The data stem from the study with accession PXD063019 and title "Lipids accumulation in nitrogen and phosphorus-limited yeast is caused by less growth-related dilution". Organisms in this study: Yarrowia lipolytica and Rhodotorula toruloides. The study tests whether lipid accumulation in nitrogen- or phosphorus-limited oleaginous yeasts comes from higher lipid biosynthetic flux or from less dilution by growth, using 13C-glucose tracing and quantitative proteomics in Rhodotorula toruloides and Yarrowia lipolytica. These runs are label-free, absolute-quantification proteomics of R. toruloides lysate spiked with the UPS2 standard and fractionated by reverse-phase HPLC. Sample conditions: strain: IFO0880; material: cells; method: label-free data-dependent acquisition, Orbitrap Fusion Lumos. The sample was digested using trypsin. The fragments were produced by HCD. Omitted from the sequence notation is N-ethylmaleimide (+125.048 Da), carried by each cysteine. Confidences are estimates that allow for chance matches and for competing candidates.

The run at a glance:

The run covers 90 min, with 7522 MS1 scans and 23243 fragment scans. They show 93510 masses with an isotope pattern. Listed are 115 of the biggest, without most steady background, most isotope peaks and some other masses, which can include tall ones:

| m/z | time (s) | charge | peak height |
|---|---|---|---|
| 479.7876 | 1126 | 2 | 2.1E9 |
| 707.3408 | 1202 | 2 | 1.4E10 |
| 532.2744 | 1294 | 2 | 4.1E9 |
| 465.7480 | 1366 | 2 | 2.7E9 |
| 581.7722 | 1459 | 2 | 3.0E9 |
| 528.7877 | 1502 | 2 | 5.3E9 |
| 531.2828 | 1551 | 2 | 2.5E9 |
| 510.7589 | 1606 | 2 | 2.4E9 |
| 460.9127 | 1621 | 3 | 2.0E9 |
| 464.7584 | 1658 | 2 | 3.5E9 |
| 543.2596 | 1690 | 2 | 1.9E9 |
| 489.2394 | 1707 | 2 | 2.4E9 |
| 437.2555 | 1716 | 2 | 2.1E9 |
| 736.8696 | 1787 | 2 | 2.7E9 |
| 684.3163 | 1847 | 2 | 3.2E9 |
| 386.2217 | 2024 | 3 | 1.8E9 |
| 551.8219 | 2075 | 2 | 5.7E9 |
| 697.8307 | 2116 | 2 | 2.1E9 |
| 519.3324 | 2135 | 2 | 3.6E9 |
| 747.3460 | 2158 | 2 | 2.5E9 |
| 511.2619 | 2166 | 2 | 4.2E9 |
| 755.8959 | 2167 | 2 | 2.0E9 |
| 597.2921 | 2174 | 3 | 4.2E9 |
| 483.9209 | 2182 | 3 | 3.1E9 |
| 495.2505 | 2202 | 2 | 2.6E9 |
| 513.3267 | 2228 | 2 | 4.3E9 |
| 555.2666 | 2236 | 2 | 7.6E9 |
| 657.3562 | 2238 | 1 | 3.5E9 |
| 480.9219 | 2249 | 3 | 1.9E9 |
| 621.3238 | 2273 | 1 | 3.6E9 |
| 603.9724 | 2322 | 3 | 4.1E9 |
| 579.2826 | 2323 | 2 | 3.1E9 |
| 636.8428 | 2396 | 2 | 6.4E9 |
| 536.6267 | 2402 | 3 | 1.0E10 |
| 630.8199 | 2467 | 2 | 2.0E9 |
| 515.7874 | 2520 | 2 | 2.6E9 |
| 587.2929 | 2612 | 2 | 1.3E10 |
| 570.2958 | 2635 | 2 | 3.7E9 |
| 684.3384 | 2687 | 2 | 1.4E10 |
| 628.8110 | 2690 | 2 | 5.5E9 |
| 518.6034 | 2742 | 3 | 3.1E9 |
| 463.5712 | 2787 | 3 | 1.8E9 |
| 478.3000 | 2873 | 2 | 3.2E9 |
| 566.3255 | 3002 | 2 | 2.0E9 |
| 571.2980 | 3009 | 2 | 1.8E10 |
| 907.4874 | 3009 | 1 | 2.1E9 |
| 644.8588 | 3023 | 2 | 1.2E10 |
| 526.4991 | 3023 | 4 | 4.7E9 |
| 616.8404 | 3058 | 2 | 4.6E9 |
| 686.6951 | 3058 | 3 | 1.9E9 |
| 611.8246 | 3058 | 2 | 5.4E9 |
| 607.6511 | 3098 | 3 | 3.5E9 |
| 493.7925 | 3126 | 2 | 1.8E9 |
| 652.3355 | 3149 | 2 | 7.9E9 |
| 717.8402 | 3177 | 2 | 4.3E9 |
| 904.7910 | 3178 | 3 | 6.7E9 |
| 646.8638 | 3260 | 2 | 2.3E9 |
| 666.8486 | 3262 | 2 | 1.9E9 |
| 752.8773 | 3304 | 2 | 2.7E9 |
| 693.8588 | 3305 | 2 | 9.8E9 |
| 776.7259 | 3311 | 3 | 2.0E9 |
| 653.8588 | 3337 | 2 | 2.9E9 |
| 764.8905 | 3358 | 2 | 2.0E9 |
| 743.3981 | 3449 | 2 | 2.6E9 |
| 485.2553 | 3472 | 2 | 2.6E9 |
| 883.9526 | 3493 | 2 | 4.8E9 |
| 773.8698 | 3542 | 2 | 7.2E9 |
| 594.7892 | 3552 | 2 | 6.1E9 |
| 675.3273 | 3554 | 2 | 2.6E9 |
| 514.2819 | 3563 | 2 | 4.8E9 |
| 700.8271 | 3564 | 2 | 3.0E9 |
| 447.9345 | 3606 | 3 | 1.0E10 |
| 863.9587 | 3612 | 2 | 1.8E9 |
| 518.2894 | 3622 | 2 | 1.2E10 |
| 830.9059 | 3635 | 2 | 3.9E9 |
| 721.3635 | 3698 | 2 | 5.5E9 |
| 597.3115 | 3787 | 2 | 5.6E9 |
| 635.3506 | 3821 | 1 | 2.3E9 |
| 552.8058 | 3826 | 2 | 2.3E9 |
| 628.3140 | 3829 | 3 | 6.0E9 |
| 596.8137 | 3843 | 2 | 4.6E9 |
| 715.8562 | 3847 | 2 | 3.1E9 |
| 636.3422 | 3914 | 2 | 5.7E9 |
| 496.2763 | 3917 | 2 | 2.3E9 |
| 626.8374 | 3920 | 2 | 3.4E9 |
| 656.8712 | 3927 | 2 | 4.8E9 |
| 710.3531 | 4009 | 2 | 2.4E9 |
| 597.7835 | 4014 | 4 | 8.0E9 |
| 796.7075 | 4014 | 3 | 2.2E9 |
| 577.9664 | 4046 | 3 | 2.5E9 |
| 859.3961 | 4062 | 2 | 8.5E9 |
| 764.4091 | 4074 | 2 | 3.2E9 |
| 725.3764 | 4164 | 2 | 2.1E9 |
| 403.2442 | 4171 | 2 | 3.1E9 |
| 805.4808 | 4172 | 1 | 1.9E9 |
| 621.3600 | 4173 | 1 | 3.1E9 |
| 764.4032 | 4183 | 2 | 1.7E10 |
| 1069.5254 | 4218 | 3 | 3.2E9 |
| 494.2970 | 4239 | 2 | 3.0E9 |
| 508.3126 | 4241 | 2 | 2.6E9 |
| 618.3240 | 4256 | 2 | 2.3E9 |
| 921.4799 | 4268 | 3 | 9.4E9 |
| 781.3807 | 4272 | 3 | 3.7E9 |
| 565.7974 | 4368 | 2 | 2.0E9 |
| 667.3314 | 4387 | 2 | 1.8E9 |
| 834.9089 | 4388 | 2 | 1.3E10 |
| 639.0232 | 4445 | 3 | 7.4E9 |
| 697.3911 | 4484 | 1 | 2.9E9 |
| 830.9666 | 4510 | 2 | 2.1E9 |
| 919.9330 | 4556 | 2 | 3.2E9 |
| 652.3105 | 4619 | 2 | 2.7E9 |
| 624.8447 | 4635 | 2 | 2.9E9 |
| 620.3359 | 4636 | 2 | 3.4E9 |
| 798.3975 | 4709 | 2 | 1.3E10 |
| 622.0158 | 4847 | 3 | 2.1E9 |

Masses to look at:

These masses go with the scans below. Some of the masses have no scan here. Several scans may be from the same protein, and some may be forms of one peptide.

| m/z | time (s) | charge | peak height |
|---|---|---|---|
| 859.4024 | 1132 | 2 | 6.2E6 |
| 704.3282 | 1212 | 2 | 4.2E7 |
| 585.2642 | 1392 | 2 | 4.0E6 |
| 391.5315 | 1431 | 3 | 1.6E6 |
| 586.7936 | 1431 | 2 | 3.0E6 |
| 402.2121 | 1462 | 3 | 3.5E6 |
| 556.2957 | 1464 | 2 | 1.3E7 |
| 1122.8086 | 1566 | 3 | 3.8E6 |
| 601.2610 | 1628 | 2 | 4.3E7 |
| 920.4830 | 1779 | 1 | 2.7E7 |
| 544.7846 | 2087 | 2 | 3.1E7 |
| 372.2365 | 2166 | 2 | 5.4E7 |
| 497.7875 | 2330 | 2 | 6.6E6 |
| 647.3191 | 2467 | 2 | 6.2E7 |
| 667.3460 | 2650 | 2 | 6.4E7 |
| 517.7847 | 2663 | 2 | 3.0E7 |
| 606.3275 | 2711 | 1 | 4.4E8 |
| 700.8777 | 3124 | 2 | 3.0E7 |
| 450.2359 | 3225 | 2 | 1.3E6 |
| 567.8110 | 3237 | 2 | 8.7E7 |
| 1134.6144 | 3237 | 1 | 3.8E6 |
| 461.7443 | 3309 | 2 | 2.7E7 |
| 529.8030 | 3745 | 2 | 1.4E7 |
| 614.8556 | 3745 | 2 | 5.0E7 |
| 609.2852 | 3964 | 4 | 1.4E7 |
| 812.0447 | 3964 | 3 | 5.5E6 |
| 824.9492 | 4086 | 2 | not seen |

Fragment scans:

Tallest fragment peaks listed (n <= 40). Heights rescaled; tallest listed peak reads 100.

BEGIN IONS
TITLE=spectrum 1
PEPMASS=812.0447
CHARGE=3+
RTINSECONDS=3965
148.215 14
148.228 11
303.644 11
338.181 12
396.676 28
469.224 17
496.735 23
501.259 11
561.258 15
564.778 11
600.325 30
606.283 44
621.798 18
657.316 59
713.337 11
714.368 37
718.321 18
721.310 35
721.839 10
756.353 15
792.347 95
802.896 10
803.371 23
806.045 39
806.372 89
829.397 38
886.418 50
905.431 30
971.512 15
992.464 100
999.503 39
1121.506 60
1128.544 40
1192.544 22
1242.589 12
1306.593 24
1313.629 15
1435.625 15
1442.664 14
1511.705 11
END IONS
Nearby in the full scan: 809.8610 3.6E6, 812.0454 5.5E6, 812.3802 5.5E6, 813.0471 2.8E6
Top hit: RTGWVNN(deam)GIENAESIADHMYR
Confidence: 99%
From: a variant or close relative of 5'-deoxynucleotidase (FGENESH: predicted gene_9.340, A0A0K3CJM1)
Peaks accounted for:
303.644 → y4++
338.181 → y2+
396.676 → y6++
469.224 → y3+
496.735 → y8++
501.259 → b4+
561.258 → y9++
564.778 → b10++
600.325 → b5+
606.283 → y4+
621.798 → b11++
657.316 → b12++
714.368 → b6+
718.321 → y12++
721.310 → y5+
721.839 → b13++
756.353 → b14-H2O++
792.347 → y6+
803.371 → y14++
806.045 → prec-H2O+++
806.372 → prec-NH3+++
829.397 → b7+
886.418 → b8+
905.431 → y7+
971.512 → a9+
992.464 → y8+
999.503 → b9+
1121.506 → y9+
1128.544 → b10+
1192.544 → y10+
1242.589 → b11+
1306.593 → y11+
1313.629 → b12+
1435.625 → y12+
1442.664 → b13+

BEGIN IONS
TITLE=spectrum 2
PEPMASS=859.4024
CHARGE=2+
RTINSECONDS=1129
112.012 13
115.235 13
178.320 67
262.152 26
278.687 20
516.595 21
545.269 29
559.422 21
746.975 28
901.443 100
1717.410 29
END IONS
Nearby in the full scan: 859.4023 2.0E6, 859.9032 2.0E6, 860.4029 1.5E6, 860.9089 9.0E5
Top hit: TTNPSTSQPSTAPADSR
Confidence: 60%
From: 5'-deoxynucleotidase (FGENESH: predicted gene_9.340, A0A0K3CJM1), if the peptide is right
Peaks accounted for:
262.152 → y2+
545.269 → y5+
901.443 → y9+

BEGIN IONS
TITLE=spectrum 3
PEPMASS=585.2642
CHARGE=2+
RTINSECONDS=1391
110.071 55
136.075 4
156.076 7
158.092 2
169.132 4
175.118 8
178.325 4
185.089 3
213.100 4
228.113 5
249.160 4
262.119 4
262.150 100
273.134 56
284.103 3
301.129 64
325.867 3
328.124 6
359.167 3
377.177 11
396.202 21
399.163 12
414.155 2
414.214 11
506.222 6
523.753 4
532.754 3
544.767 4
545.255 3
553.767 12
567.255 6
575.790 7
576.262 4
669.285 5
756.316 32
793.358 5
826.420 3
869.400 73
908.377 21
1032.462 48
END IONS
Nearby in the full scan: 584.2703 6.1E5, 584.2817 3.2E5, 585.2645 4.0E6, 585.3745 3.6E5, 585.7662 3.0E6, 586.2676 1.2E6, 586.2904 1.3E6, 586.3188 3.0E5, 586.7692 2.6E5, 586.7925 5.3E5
Top hit: HYISYEDSR
Confidence: 99%
From: BY PROTMAP: gi|472582650|gb|EMS20328.1| glycoside hydrolase family 18 protein [Rhodosporidium toruloides NP11] gi|647399029|emb|CDR43393.1| RHTO0S08e01332g1_1 [Rhodosporidium toruloides] (FGENESH: predicted gene_5.310, A0A0K3CAX9)
Peaks accounted for:
110.071 → imm(H)
136.075 → imm(Y)
158.092 → y1-NH3+
175.118 → y1+
262.150 → y2+
273.134 → a2+
301.129 → b2+
359.167 → y3-H2O+
377.177 → y3+
396.202 → b3-H2O+
414.214 → b3+
506.222 → y4+
576.262 → prec-H2O++
669.285 → y5+
756.316 → y6+
793.358 → b6+
869.400 → y7+
908.377 → b7+
1032.462 → y8+

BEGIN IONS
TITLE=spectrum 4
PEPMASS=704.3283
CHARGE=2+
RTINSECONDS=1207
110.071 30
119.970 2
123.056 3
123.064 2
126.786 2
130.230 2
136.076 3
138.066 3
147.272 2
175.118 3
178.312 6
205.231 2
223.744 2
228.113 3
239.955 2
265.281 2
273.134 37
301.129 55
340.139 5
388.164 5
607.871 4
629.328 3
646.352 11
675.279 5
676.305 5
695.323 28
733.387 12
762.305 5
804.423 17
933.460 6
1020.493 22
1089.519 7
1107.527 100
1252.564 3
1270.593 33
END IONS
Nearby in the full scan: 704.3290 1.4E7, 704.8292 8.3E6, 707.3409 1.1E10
Top hit: HYSSEASPSSSLR
Confidence: 99%
From: 5'-deoxynucleotidase (FGENESH: predicted gene_9.340, A0A0K3CJM1)
Peaks accounted for:
110.071 → imm(H)
136.076 → imm(Y)
175.118 → y1+
273.134 → a2+
301.129 → b2+
388.164 → b3+
629.328 → y6-NH3+
646.352 → y6+
675.279 → b6+
695.323 → prec-H2O++
733.387 → y7+
762.305 → b7+
804.423 → y8+
933.460 → y9+
1020.493 → y10+
1089.519 → y11-H2O+
1107.527 → y11+
1252.564 → y12-H2O+
1270.593 → y12+

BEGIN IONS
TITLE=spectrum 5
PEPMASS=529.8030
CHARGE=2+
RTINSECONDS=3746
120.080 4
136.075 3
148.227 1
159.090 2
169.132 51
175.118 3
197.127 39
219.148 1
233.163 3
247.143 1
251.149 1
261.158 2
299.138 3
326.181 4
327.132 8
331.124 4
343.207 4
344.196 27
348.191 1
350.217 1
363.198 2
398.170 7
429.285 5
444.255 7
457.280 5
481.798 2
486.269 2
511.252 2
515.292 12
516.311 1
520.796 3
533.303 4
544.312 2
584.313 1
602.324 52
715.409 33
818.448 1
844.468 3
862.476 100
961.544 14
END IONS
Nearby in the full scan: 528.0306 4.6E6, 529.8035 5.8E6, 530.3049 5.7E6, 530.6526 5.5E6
Top hit: PVFLSATPAR
Confidence: 99%
From: RHTO0S19e00276g1_1 (RHTO0S_19e00276g, A0A061BNI5)
Peaks accounted for:
120.080 → imm(F)
169.132 → a2+
175.118 → y1+
197.127 → b2+
219.148 → VF-CO internal
233.163 → FL-CO internal
247.143 → VF internal
261.158 → FL internal
343.207 → y3+
344.196 → b3+
348.191 → FLS internal
429.285 → a4+
444.255 → y4+
457.280 → b4+
515.292 → y5+
520.796 → prec-H2O++
544.312 → b5+
584.313 → y6-H2O+
602.324 → y6+
715.409 → y7+
844.468 → y8-H2O+
862.476 → y8+
961.544 → y9+

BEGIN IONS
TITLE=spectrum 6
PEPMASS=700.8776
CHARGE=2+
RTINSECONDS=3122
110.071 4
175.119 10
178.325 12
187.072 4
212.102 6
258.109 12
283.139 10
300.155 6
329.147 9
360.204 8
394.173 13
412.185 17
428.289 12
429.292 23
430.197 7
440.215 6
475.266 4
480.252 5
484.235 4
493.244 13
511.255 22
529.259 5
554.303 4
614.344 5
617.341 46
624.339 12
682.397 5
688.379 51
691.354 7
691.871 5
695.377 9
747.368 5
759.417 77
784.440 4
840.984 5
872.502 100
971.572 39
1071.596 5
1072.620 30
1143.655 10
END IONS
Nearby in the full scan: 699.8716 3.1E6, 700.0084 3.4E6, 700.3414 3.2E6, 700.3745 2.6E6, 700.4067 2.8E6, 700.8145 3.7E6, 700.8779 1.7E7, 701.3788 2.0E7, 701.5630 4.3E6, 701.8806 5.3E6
Top hit: EGAATVLAAGSLANR
Confidence: 99%
From: Proteophosphoglycan ppg4 (AAT19DRAFT_8665, A0A2T0AHV2)
Peaks accounted for:
175.119 → y1+
187.072 → b2+
258.109 → b3+
329.147 → b4+
360.204 → y3+
412.185 → b5-H2O+
430.197 → b5+
511.255 → b6-H2O+
617.341 → y6+
624.339 → b7-H2O+
688.379 → y7+
691.871 → prec-H2O++
695.377 → b8-H2O+
759.417 → y8+
872.502 → y9+
971.572 → y10+
1072.620 → y11+
1143.655 → y12+

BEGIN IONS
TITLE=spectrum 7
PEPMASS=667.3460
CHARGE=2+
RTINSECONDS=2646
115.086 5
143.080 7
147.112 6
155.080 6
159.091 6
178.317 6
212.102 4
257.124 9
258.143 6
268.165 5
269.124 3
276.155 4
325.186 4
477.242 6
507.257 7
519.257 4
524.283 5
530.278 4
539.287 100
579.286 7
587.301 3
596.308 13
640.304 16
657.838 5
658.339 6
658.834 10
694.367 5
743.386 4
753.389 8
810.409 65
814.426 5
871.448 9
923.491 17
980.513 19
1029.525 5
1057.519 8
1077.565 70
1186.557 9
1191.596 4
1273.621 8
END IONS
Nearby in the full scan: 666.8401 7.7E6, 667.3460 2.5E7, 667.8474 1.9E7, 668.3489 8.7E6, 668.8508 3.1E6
Top hit: AANPGLGLYNTSR
Confidence: 99%
From: 5'-deoxynucleotidase (FGENESH: predicted gene_9.340, A0A0K3CJM1)
Peaks accounted for:
115.086 → a2+
143.080 → b2+
155.080 → PG internal
212.102 → NP internal
257.124 → b3+
268.165 → PGL internal
269.124 → NPG internal
325.186 → PGLG internal
477.242 → y4+
507.257 → b6-NH3+
524.283 → b6+
530.278 → y10-H2O++
539.287 → y10++
587.301 → y11-H2O++
596.308 → y11++
640.304 → y5+
658.339 → prec-H2O++
658.834 → prec-NH3++
753.389 → y6+
810.409 → y7+
923.491 → y8+
980.513 → y9+
1077.565 → y10+
Looks chimeric with: MRNEVLAGWEK/2 at m/z 666.84, with y1+ 147.112, y2+ 276.155, y4+ 519.257, b6+ 743.386, b7+ 814.426, b8+ 871.448, b9+ 1057.519, b10+ 1186.557

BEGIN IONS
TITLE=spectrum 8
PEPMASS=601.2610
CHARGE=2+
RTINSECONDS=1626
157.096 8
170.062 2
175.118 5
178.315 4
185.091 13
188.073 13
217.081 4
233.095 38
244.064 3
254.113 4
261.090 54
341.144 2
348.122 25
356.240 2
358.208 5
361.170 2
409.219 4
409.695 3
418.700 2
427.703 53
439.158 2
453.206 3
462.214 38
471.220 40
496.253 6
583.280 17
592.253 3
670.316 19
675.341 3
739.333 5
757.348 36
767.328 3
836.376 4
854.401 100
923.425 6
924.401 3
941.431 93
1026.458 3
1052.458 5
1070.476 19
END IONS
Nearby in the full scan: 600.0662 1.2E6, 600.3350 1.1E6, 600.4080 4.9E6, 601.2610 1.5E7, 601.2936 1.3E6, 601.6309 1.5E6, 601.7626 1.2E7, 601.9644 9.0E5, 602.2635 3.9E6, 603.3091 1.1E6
Top hit: MESPSSSSSFR
Confidence: 99%
From: a variant or close relative of FGENESH: predicted gene_6.509 protein (FGENESH: predicted gene_6.509, A0A0K3CKI8)
Peaks accounted for:
157.096 → SP-CO internal
175.118 → y1+
185.091 → SP internal
217.081 → ES internal
233.095 → a2+
261.090 → b2+
348.122 → b3+
409.219 → y3+
418.700 → y8-H2O++
427.703 → y8++
462.214 → y9-H2O++
471.220 → y9++
496.253 → y4+
583.280 → y5+
592.253 → prec-H2O++
670.316 → y6+
739.333 → y7-H2O+
757.348 → y7+
854.401 → y8+
923.425 → y9-H2O+
924.401 → y9-NH3+
941.431 → y9+
1052.458 → y10-H2O+
1070.476 → y10+

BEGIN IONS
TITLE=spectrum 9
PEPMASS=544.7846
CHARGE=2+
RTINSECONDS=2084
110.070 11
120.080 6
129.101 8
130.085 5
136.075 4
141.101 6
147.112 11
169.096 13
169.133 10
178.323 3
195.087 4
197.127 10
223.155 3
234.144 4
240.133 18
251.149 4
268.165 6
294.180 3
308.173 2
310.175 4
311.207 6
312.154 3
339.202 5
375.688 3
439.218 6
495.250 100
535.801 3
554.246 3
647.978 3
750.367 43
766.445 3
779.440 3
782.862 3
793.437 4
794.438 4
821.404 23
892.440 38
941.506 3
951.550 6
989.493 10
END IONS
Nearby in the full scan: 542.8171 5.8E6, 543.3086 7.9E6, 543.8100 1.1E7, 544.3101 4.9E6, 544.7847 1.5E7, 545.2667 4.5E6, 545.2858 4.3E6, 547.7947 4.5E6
Top hit: VPAAPVDYEK
Confidence: 98%
From: RNA polymerase I specific transcription initiation factor Rrn7 (AAT19DRAFT_9954, A0A2T0A1F7)
Peaks accounted for:
129.101 → y1-H2O+
130.085 → y1-NH3+
136.075 → imm(Y)
141.101 → PA-CO internal
147.112 → y1+
169.096 → PA internal
169.133 → a2+
197.127 → b2+
240.133 → PAA internal
268.165 → b3+
311.207 → a4+
312.154 → PVD internal
339.202 → b4+
375.688 → y6++
439.218 → y3+
495.250 → y9++
554.246 → y4+
750.367 → y6+
821.404 → y7+
892.440 → y8+
989.493 → y9+

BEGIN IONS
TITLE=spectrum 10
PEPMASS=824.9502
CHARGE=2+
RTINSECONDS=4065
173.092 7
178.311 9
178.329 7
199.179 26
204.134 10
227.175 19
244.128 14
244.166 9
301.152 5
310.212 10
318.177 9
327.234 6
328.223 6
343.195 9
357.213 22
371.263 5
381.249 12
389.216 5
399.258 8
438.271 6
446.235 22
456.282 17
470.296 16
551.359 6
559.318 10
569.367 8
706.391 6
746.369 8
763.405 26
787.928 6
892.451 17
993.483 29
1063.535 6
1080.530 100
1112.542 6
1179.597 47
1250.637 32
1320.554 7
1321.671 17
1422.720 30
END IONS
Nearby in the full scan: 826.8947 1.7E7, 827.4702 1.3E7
Top hit: LITAAVSTEGFLGANGK
Confidence: 99%
From: BY PROTMAP: gi|472582650|gb|EMS20328.1| glycoside hydrolase family 18 protein [Rhodosporidium toruloides NP11] gi|647399029|emb|CDR43393.1| RHTO0S08e01332g1_1 [Rhodosporidium toruloides] (FGENESH: predicted gene_5.310, A0A0K3CAX9)
Peaks accounted for:
173.092 → TA internal
199.179 → a2+
204.134 → y2+
227.175 → b2+
244.128 → TAA internal
301.152 → y3-NH3+
310.212 → b3-H2O+
318.177 → y3+
328.223 → b3+
343.195 → TAAV internal
357.213 → ITAA internal
371.263 → a4+
381.249 → b4-H2O+
389.216 → y4+
399.258 → b4+
446.235 → y5+
470.296 → b5+
551.359 → b6-H2O+
559.318 → y6+
569.367 → b6+
706.391 → y7+
763.405 → y8+
892.451 → y9+
1080.530 → y11+
1179.597 → y12+
1250.637 → y13+
1321.671 → y14+
1422.720 → y15+

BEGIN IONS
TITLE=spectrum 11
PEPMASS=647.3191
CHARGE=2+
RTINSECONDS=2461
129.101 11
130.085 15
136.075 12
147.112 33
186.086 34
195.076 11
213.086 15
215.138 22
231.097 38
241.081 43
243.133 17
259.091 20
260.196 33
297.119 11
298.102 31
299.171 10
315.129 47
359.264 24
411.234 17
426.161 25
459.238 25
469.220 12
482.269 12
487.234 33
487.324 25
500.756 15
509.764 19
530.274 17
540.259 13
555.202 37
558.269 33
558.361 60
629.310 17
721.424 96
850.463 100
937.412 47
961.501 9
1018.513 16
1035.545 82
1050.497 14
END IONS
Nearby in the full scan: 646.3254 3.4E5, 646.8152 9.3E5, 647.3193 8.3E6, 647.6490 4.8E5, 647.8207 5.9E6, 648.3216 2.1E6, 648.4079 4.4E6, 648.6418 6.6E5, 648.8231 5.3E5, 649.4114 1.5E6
Top hit: EEGQEYAQVLK
Confidence: 99%
From: Eukaryotic translation initiation factor 1A (RHTO0S_01e07426g, A0A061ADZ8)
Peaks accounted for:
129.101 → y1-H2O+
130.085 → y1-NH3+
136.075 → imm(Y)
147.112 → y1+
186.086 → GQ internal
231.097 → a2+
241.081 → b2-H2O+
259.091 → b2+
260.196 → y2+
297.119 → EGQ-H2O internal
298.102 → b3-H2O+
299.171 → AQV internal
315.129 → EGQ internal
359.264 → y3+
426.161 → b4-H2O+
487.324 → y4+
509.764 → y9-NH3++
555.202 → b5-H2O+
558.361 → y5+
721.424 → y6+
850.463 → y7+
961.501 → y8-NH3+
1018.513 → y9-NH3+
1035.545 → y9+

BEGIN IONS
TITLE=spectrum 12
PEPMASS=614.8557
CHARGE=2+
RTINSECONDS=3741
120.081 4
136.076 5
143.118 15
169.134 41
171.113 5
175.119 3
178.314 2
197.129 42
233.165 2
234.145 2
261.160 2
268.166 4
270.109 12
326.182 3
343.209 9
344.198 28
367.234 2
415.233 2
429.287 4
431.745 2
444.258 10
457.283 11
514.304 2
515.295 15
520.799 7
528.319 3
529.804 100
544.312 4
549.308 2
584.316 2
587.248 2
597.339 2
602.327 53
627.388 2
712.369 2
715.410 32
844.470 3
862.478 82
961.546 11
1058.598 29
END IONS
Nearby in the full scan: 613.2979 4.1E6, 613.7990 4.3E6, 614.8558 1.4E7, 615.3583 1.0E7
Relative to scan 5, this peptide measures about 170.11 Da heavier. The two peak together, so the shorter may have broken off the longer in the ion source. The peaks in common include that scan's y1+, y3+, y4+, y5+, y6+, y7+, y8+ and y9+. Shifted by that mass: that scan's b2+ to 367.234 (b4+ here), b3+ to 514.304 (b5+ here), b4+ to 627.388 (b6+ here).
Top hit: AVPVFLSATPAR
Confidence: 99%
From: RHTO0S19e00276g1_1 (RHTO0S_19e00276g, A0A061BNI5)
Peaks accounted for:
120.081 → imm(F)
143.118 → a2+
169.134 → VP-CO internal
171.113 → b2+
175.119 → y1+
197.129 → VP internal
233.165 → FL-CO internal
261.160 → FL internal
268.166 → b3+
326.182 → y3-NH3+
343.209 → y3+
344.198 → PVF internal
367.234 → b4+
431.745 → y8++
444.258 → y4+
457.283 → PVFL internal
514.304 → b5+
515.295 → y5+
520.799 → y10-H2O++
529.804 → y10++
544.312 → PVFLS internal
584.316 → y6-H2O+
602.327 → y6+
627.388 → b6+
715.410 → y7+
844.470 → y8-H2O+
862.478 → y8+
961.546 → y9+
1058.598 → y10+

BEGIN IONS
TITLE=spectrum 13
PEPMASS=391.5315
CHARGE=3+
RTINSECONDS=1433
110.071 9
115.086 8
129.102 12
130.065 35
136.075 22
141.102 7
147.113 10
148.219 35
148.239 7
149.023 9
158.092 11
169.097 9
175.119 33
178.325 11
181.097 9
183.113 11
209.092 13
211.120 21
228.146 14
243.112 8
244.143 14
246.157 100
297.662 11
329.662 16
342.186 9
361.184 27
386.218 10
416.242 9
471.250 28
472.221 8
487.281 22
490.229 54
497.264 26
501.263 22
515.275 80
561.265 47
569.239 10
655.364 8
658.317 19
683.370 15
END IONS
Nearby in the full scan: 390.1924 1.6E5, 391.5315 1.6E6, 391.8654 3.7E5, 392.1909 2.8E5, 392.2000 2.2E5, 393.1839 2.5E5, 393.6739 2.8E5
Top hit: ARWTPAEDAR
Confidence: 99%
From: Transcription factor (AAT19DRAFT_11333, A0A2S9ZXW6)
Peaks accounted for:
141.102 → PA-CO internal
158.092 → y1-NH3+
169.097 → PA internal
175.119 → y1+
181.097 → y3++
211.120 → b2-NH3+
228.146 → b2+
246.157 → y2+
297.662 → b5-H2O++
329.662 → y6++
342.186 → b6++
361.184 → y3+
472.221 → y4-H2O+
487.281 → a4+
490.229 → y4+
497.264 → b4-H2O+
515.275 → b4+
561.265 → y5+
658.317 → y6+
683.370 → b6+

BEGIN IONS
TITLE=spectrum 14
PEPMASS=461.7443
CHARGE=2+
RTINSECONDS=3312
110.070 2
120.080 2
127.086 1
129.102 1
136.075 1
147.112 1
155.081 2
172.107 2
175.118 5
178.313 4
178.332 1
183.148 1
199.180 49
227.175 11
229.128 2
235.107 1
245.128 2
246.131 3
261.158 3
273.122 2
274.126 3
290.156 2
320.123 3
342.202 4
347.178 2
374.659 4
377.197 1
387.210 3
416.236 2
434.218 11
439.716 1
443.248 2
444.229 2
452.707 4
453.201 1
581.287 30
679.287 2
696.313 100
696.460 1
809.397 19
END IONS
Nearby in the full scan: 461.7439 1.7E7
Top hit: IIDFGMAR
Confidence: 99%
From: Proteophosphoglycan ppg4 (AAT19DRAFT_10915, A0A2S9ZYB9)
Peaks accounted for:
120.080 → imm(F)
175.118 → y1+
199.180 → a2+
227.175 → b2+
229.128 → y2-NH3+
320.123 → DFG internal
342.202 → b3+
377.197 → y3+
434.218 → y4+
581.287 → y5+
679.287 → y6-NH3+
696.313 → y6+
809.397 → y7+

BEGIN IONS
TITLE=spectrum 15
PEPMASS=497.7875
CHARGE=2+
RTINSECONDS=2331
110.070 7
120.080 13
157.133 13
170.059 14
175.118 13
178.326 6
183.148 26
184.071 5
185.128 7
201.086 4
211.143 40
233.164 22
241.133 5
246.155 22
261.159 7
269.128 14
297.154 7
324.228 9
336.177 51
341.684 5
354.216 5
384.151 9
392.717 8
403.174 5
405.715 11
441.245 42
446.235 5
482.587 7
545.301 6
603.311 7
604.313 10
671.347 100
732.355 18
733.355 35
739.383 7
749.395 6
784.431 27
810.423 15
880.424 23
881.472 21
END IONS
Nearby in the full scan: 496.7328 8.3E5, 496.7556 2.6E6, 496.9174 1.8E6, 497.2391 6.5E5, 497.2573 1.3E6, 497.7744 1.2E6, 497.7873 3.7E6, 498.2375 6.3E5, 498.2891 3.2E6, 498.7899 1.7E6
Top hit: IPLPQSPSR
Confidence: 85%
From: FGENESH: predicted gene_5.607 protein (FGENESH: predicted gene_5.607, A0A0K3CJ32)
Peaks accounted for:
175.118 → y1+
183.148 → a2+
211.143 → b2+
324.228 → b3+
336.177 → y6++
392.717 → y7++
441.245 → y8++
446.235 → y4+
671.347 → y6+
784.431 → y7+

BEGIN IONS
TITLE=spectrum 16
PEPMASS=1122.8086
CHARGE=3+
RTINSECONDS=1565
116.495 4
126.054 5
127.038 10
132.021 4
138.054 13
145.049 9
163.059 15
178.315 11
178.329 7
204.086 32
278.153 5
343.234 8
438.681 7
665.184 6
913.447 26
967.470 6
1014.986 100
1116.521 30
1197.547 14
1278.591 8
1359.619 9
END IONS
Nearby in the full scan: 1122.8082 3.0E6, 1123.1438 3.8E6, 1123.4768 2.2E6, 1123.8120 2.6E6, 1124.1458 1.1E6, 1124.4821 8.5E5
Top hit: not identified

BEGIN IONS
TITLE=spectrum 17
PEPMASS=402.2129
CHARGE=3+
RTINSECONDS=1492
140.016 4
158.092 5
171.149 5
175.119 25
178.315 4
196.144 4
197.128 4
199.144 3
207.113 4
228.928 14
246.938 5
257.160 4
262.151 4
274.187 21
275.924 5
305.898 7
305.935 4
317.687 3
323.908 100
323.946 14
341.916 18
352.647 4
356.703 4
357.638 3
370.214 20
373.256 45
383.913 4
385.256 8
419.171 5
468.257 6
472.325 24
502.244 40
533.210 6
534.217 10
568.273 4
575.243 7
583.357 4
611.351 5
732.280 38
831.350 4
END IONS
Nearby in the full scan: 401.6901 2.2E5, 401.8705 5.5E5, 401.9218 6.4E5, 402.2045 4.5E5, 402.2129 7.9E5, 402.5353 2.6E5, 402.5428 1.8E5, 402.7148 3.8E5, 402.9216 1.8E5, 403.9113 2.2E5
Top hit: unidentified

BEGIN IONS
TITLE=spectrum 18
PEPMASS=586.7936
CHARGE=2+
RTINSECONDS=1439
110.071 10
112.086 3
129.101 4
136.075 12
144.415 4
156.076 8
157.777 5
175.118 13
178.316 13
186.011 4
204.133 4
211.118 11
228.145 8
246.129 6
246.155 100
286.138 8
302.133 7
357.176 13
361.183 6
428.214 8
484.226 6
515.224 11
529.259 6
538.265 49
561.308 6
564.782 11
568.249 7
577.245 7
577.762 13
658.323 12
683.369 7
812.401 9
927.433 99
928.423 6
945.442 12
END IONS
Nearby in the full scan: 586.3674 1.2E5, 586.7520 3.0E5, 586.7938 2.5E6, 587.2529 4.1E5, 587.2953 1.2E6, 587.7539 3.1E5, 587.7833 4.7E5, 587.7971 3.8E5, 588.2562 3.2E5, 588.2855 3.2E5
Same neutral mass as scan 13, at another charge and at about the same time. Recurring here: scan 13's b2+, b6+, y1+, y2+, y3+ and y6+.
Top hit: ARWTPAEDAR
Confidence: 99%
From: Transcription factor (AAT19DRAFT_11333, A0A2S9ZXW6)
Peaks accounted for:
112.086 → imm(R-NH3)
175.118 → y1+
211.118 → b2-NH3+
228.145 → b2+
246.155 → y2+
361.183 → y3+
658.323 → y6+
683.369 → b6+
812.401 → b7+
927.433 → b8+
928.423 → y8-NH3+
945.442 → y8+

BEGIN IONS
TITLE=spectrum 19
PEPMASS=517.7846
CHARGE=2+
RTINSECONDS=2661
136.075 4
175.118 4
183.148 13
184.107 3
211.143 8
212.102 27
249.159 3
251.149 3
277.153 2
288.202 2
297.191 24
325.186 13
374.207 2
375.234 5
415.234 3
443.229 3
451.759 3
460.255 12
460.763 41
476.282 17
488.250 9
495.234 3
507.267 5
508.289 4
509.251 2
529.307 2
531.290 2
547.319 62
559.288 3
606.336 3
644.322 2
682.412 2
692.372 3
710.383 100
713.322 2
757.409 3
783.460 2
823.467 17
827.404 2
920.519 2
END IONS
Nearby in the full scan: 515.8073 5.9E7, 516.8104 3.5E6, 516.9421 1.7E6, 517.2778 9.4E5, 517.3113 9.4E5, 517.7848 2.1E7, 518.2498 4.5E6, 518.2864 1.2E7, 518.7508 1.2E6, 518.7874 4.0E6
Top hit: GGPLYATSLR
Confidence: 99%
From: FGENESH: predicted gene_6.509 protein (FGENESH: predicted gene_6.509, A0A0K3CKI8)
Peaks accounted for:
136.075 → imm(Y)
175.118 → y1+
183.148 → PL-CO internal
184.107 → a3+
211.143 → PL internal
212.102 → b3+
249.159 → LY-CO internal
277.153 → LY internal
288.202 → y2+
297.191 → a4+
325.186 → b4+
374.207 → PLY internal
375.234 → y3+
451.759 → y8-H2O++
460.255 → a5+
460.763 → y8++
476.282 → y4+
488.250 → b5+
529.307 → y5-H2O+
531.290 → a6+
547.319 → y5+
559.288 → b6+
692.372 → y6-H2O+
710.383 → y6+
823.467 → y7+
920.519 → y8+

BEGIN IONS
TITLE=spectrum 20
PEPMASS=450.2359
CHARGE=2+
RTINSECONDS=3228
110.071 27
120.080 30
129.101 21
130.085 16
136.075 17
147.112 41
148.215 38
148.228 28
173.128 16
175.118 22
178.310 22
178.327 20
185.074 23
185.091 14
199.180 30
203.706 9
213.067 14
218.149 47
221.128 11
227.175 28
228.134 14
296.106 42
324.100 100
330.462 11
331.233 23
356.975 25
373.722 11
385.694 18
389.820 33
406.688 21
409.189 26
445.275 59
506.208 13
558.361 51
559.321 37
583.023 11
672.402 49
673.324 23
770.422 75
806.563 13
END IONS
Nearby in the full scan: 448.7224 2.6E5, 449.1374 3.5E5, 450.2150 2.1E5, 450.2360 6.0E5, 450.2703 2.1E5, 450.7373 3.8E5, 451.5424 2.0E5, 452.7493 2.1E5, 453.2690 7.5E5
Top hit: no reliable match

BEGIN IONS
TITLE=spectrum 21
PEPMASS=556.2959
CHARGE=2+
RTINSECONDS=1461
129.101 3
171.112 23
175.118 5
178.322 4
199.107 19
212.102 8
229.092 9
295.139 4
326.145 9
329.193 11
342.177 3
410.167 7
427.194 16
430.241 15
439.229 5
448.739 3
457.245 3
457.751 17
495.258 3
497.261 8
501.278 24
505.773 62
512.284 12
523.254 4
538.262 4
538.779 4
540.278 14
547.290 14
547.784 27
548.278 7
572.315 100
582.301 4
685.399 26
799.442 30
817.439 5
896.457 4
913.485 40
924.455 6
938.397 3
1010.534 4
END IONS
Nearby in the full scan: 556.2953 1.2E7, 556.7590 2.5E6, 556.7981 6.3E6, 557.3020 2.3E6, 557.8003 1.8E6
Top hit: TPNNIAATGPR
Confidence: 99%
From: FGENESH: predicted gene_6.509 protein (FGENESH: predicted gene_6.509, A0A0K3CKI8)
Peaks accounted for:
171.112 → a2+
175.118 → y1+
199.107 → b2+
212.102 → PN internal
229.092 → NN internal
295.139 → b3-H2O+
326.145 → PNN internal
329.193 → y3+
342.177 → NNI internal
410.167 → b4-NH3+
427.194 → b4+
430.241 → y4+
439.229 → PNNI internal
457.245 → y9++
497.261 → y10-NH3++
501.278 → y5+
505.773 → y10++
512.284 → a5+
523.254 → b5-NH3+
540.278 → b5+
547.290 → prec-H2O++
547.784 → prec-NH3++
572.315 → y6+
685.399 → y7+
799.442 → y8+
896.457 → y9-NH3+
913.485 → y9+
1010.534 → y10+

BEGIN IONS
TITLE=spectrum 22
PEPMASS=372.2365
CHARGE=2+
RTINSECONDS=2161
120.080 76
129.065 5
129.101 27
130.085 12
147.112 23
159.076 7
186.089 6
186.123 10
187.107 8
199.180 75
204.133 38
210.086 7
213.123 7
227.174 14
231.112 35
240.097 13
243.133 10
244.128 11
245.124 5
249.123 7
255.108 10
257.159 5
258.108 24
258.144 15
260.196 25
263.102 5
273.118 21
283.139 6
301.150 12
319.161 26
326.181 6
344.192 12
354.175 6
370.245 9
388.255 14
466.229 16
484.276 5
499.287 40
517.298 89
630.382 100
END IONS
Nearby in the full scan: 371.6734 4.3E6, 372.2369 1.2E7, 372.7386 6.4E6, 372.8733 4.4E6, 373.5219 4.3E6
Top hit: LLELAGK
Confidence: 85%
From: Armadillo-type protein (B0I71DRAFT_129108, A0A371CAQ1, Yarrowia lipolytica)
Peaks accounted for:
129.065 → AG internal
129.101 → y1-H2O+
130.085 → y1-NH3+
147.112 → y1+
186.123 → y2-H2O+
187.107 → y2-NH3+
199.180 → a2+
204.133 → y2+
227.174 → b2+
243.133 → LE internal
257.159 → y3-H2O+
258.144 → y3-NH3+
370.245 → y4-H2O+
388.255 → y4+
499.287 → y5-H2O+
517.298 → y5+
630.382 → y6+

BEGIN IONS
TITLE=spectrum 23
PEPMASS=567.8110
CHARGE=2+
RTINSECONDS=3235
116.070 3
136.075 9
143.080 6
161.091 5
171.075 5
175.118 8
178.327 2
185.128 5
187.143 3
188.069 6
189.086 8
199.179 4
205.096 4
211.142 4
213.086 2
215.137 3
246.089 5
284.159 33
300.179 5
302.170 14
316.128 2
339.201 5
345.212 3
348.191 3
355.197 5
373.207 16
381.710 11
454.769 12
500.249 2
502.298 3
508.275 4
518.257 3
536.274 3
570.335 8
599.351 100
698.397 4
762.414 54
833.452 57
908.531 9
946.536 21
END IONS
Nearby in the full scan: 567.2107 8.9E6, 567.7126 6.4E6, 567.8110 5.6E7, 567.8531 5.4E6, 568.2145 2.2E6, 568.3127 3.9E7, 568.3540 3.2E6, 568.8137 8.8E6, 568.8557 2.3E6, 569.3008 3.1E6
Top hit: STLAYPLVDR
Confidence: 99%
From: BY PROTMAP: gi|472588370|gb|EMS25842.1| kinase-related protein [Rhodosporidium toruloides NP11] gi|647396161|emb|CDR38184.1| RHTO0S03e05314g1_1 [Rhodosporidium toruloides] (FGENESH: predicted gene_1.648, A0A0K3C863)
Peaks accounted for:
136.075 → imm(Y)
161.091 → a2+
171.075 → b2-H2O+
175.118 → y1+
185.128 → LA internal
187.143 → TL-CO internal
189.086 → b2+
211.142 → PL internal
215.137 → TL internal
284.159 → b3-H2O+
300.179 → y5++
302.170 → b3+
345.212 → a4+
348.191 → LAY internal
355.197 → b4-H2O+
373.207 → b4+
381.710 → y6++
502.298 → y4+
508.275 → a5+
518.257 → b5-H2O+
536.274 → b5+
599.351 → y5+
762.414 → y6+
833.452 → y7+
946.536 → y8+

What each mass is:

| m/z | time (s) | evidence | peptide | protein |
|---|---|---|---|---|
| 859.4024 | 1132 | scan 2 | TTNPSTSQPSTAPADSR (uncertain) | 5'-deoxynucleotidase (A0A0K3CJM1), if the peptide is right |
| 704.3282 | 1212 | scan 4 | HYSSEASPSSSLR | 5'-deoxynucleotidase (A0A0K3CJM1) |
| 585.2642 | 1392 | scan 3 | HYISYEDSR | BY PROTMAP: gi|472582650|gb|EMS20328.1| glycoside hydrolase family 18 protein [Rhodosporidium toruloides NP11] gi|647399029|emb|CDR43393.1| RHTO0S08e01332g1_1 [Rhodosporidium toruloides] (A0A0K3CAX9) |
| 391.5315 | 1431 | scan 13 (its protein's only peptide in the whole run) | ARWTPAEDAR | Transcription factor (A0A2S9ZXW6) (rests on one peptide) |
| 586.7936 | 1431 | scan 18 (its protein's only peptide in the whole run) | ARWTPAEDAR | Transcription factor (A0A2S9ZXW6) (rests on one peptide) |
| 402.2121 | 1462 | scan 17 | unassigned | - |
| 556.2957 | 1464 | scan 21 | TPNNIAATGPR | FGENESH: predicted gene_6.509 protein (A0A0K3CKI8) |
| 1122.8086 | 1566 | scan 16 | unassigned | - |
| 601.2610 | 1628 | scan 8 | MESPSSSSSFR | a variant or close relative of FGENESH: predicted gene_6.509 protein (A0A0K3CKI8) |
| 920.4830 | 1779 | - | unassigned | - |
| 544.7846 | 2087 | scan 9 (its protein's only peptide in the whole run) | VPAAPVDYEK | RNA polymerase I specific transcription initiation factor Rrn7 (A0A2T0A1F7) (rests on one peptide) |
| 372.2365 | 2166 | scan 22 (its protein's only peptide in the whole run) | LLELAGK | Armadillo-type protein (A0A371CAQ1) (rests on one peptide) |
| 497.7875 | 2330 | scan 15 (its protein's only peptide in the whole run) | IPLPQSPSR | FGENESH: predicted gene_5.607 protein (A0A0K3CJ32) (rests on one peptide) |
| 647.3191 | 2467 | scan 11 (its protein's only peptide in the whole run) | EEGQEYAQVLK | Eukaryotic translation initiation factor 1A (A0A061ADZ8) (rests on one peptide) |
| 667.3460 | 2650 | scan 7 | AANPGLGLYNTSR | 5'-deoxynucleotidase (A0A0K3CJM1) |
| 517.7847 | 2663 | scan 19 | GGPLYATSLR | FGENESH: predicted gene_6.509 protein (A0A0K3CKI8) |
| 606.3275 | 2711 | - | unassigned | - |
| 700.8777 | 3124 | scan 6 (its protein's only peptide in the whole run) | EGAATVLAAGSLANR | Proteophosphoglycan ppg4 (A0A2T0AHV2) (rests on one peptide) |
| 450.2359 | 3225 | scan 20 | unassigned | - |
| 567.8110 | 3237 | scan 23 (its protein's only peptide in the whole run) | STLAYPLVDR | BY PROTMAP: gi|472588370|gb|EMS25842.1| kinase-related protein [Rhodosporidium toruloides NP11] gi|647396161|emb|CDR38184.1| RHTO0S03e05314g1_1 [Rhodosporidium toruloides] (A0A0K3C863) (rests on one peptide) |
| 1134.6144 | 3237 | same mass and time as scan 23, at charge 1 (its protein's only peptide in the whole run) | STLAYPLVDR | BY PROTMAP: gi|472588370|gb|EMS25842.1| kinase-related protein [Rhodosporidium toruloides NP11] gi|647396161|emb|CDR38184.1| RHTO0S03e05314g1_1 [Rhodosporidium toruloides] (A0A0K3C863) (rests on one peptide) |
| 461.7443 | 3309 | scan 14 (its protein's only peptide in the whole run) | IIDFGMAR | Proteophosphoglycan ppg4 (A0A2S9ZYB9) (rests on one peptide) |
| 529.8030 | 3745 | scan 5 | PVFLSATPAR | RHTO0S19e00276g1_1 (A0A061BNI5) |
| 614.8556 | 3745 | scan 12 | AVPVFLSATPAR | RHTO0S19e00276g1_1 (A0A061BNI5) |
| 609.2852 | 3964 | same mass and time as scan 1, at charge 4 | RTGWVNN(deam)GIENAESIADHMYR | a variant or close relative of 5'-deoxynucleotidase (A0A0K3CJM1) |
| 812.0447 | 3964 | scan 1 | RTGWVNN(deam)GIENAESIADHMYR | a variant or close relative of 5'-deoxynucleotidase (A0A0K3CJM1) |
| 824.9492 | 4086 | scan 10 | LITAAVSTEGFLGANGK | BY PROTMAP: gi|472582650|gb|EMS20328.1| glycoside hydrolase family 18 protein [Rhodosporidium toruloides NP11] gi|647399029|emb|CDR43393.1| RHTO0S08e01332g1_1 [Rhodosporidium toruloides] (A0A0K3CAX9) |

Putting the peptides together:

- Scans 1, 4 and 7: 3 peptides of 5'-deoxynucleotidase (FGENESH: predicted gene_9.340, A0A0K3CJM1) or of its close relatives. Scan 2 may belong here too.
- Scans 3 and 10: 2 peptides of BY PROTMAP: gi|472582650|gb|EMS20328.1| glycoside hydrolase family 18 protein [Rhodosporidium toruloides NP11] gi|647399029|emb|CDR43393.1| RHTO0S08e01332g1_1 [Rhodosporidium toruloides] (FGENESH: predicted gene_5.310, A0A0K3CAX9). These scans cover residues 174-190 and 360-368 of its 420 residues.
- Scans 5 and 12: 2 peptides of RHTO0S19e00276g1_1 (RHTO0S_19e00276g, A0A061BNI5). These scans cover residues 298-309 of its 349 residues.
- Scans 8, 19 and 21: 3 peptides of FGENESH: predicted gene_6.509 protein (FGENESH: predicted gene_6.509, A0A0K3CKI8) or of its close relatives.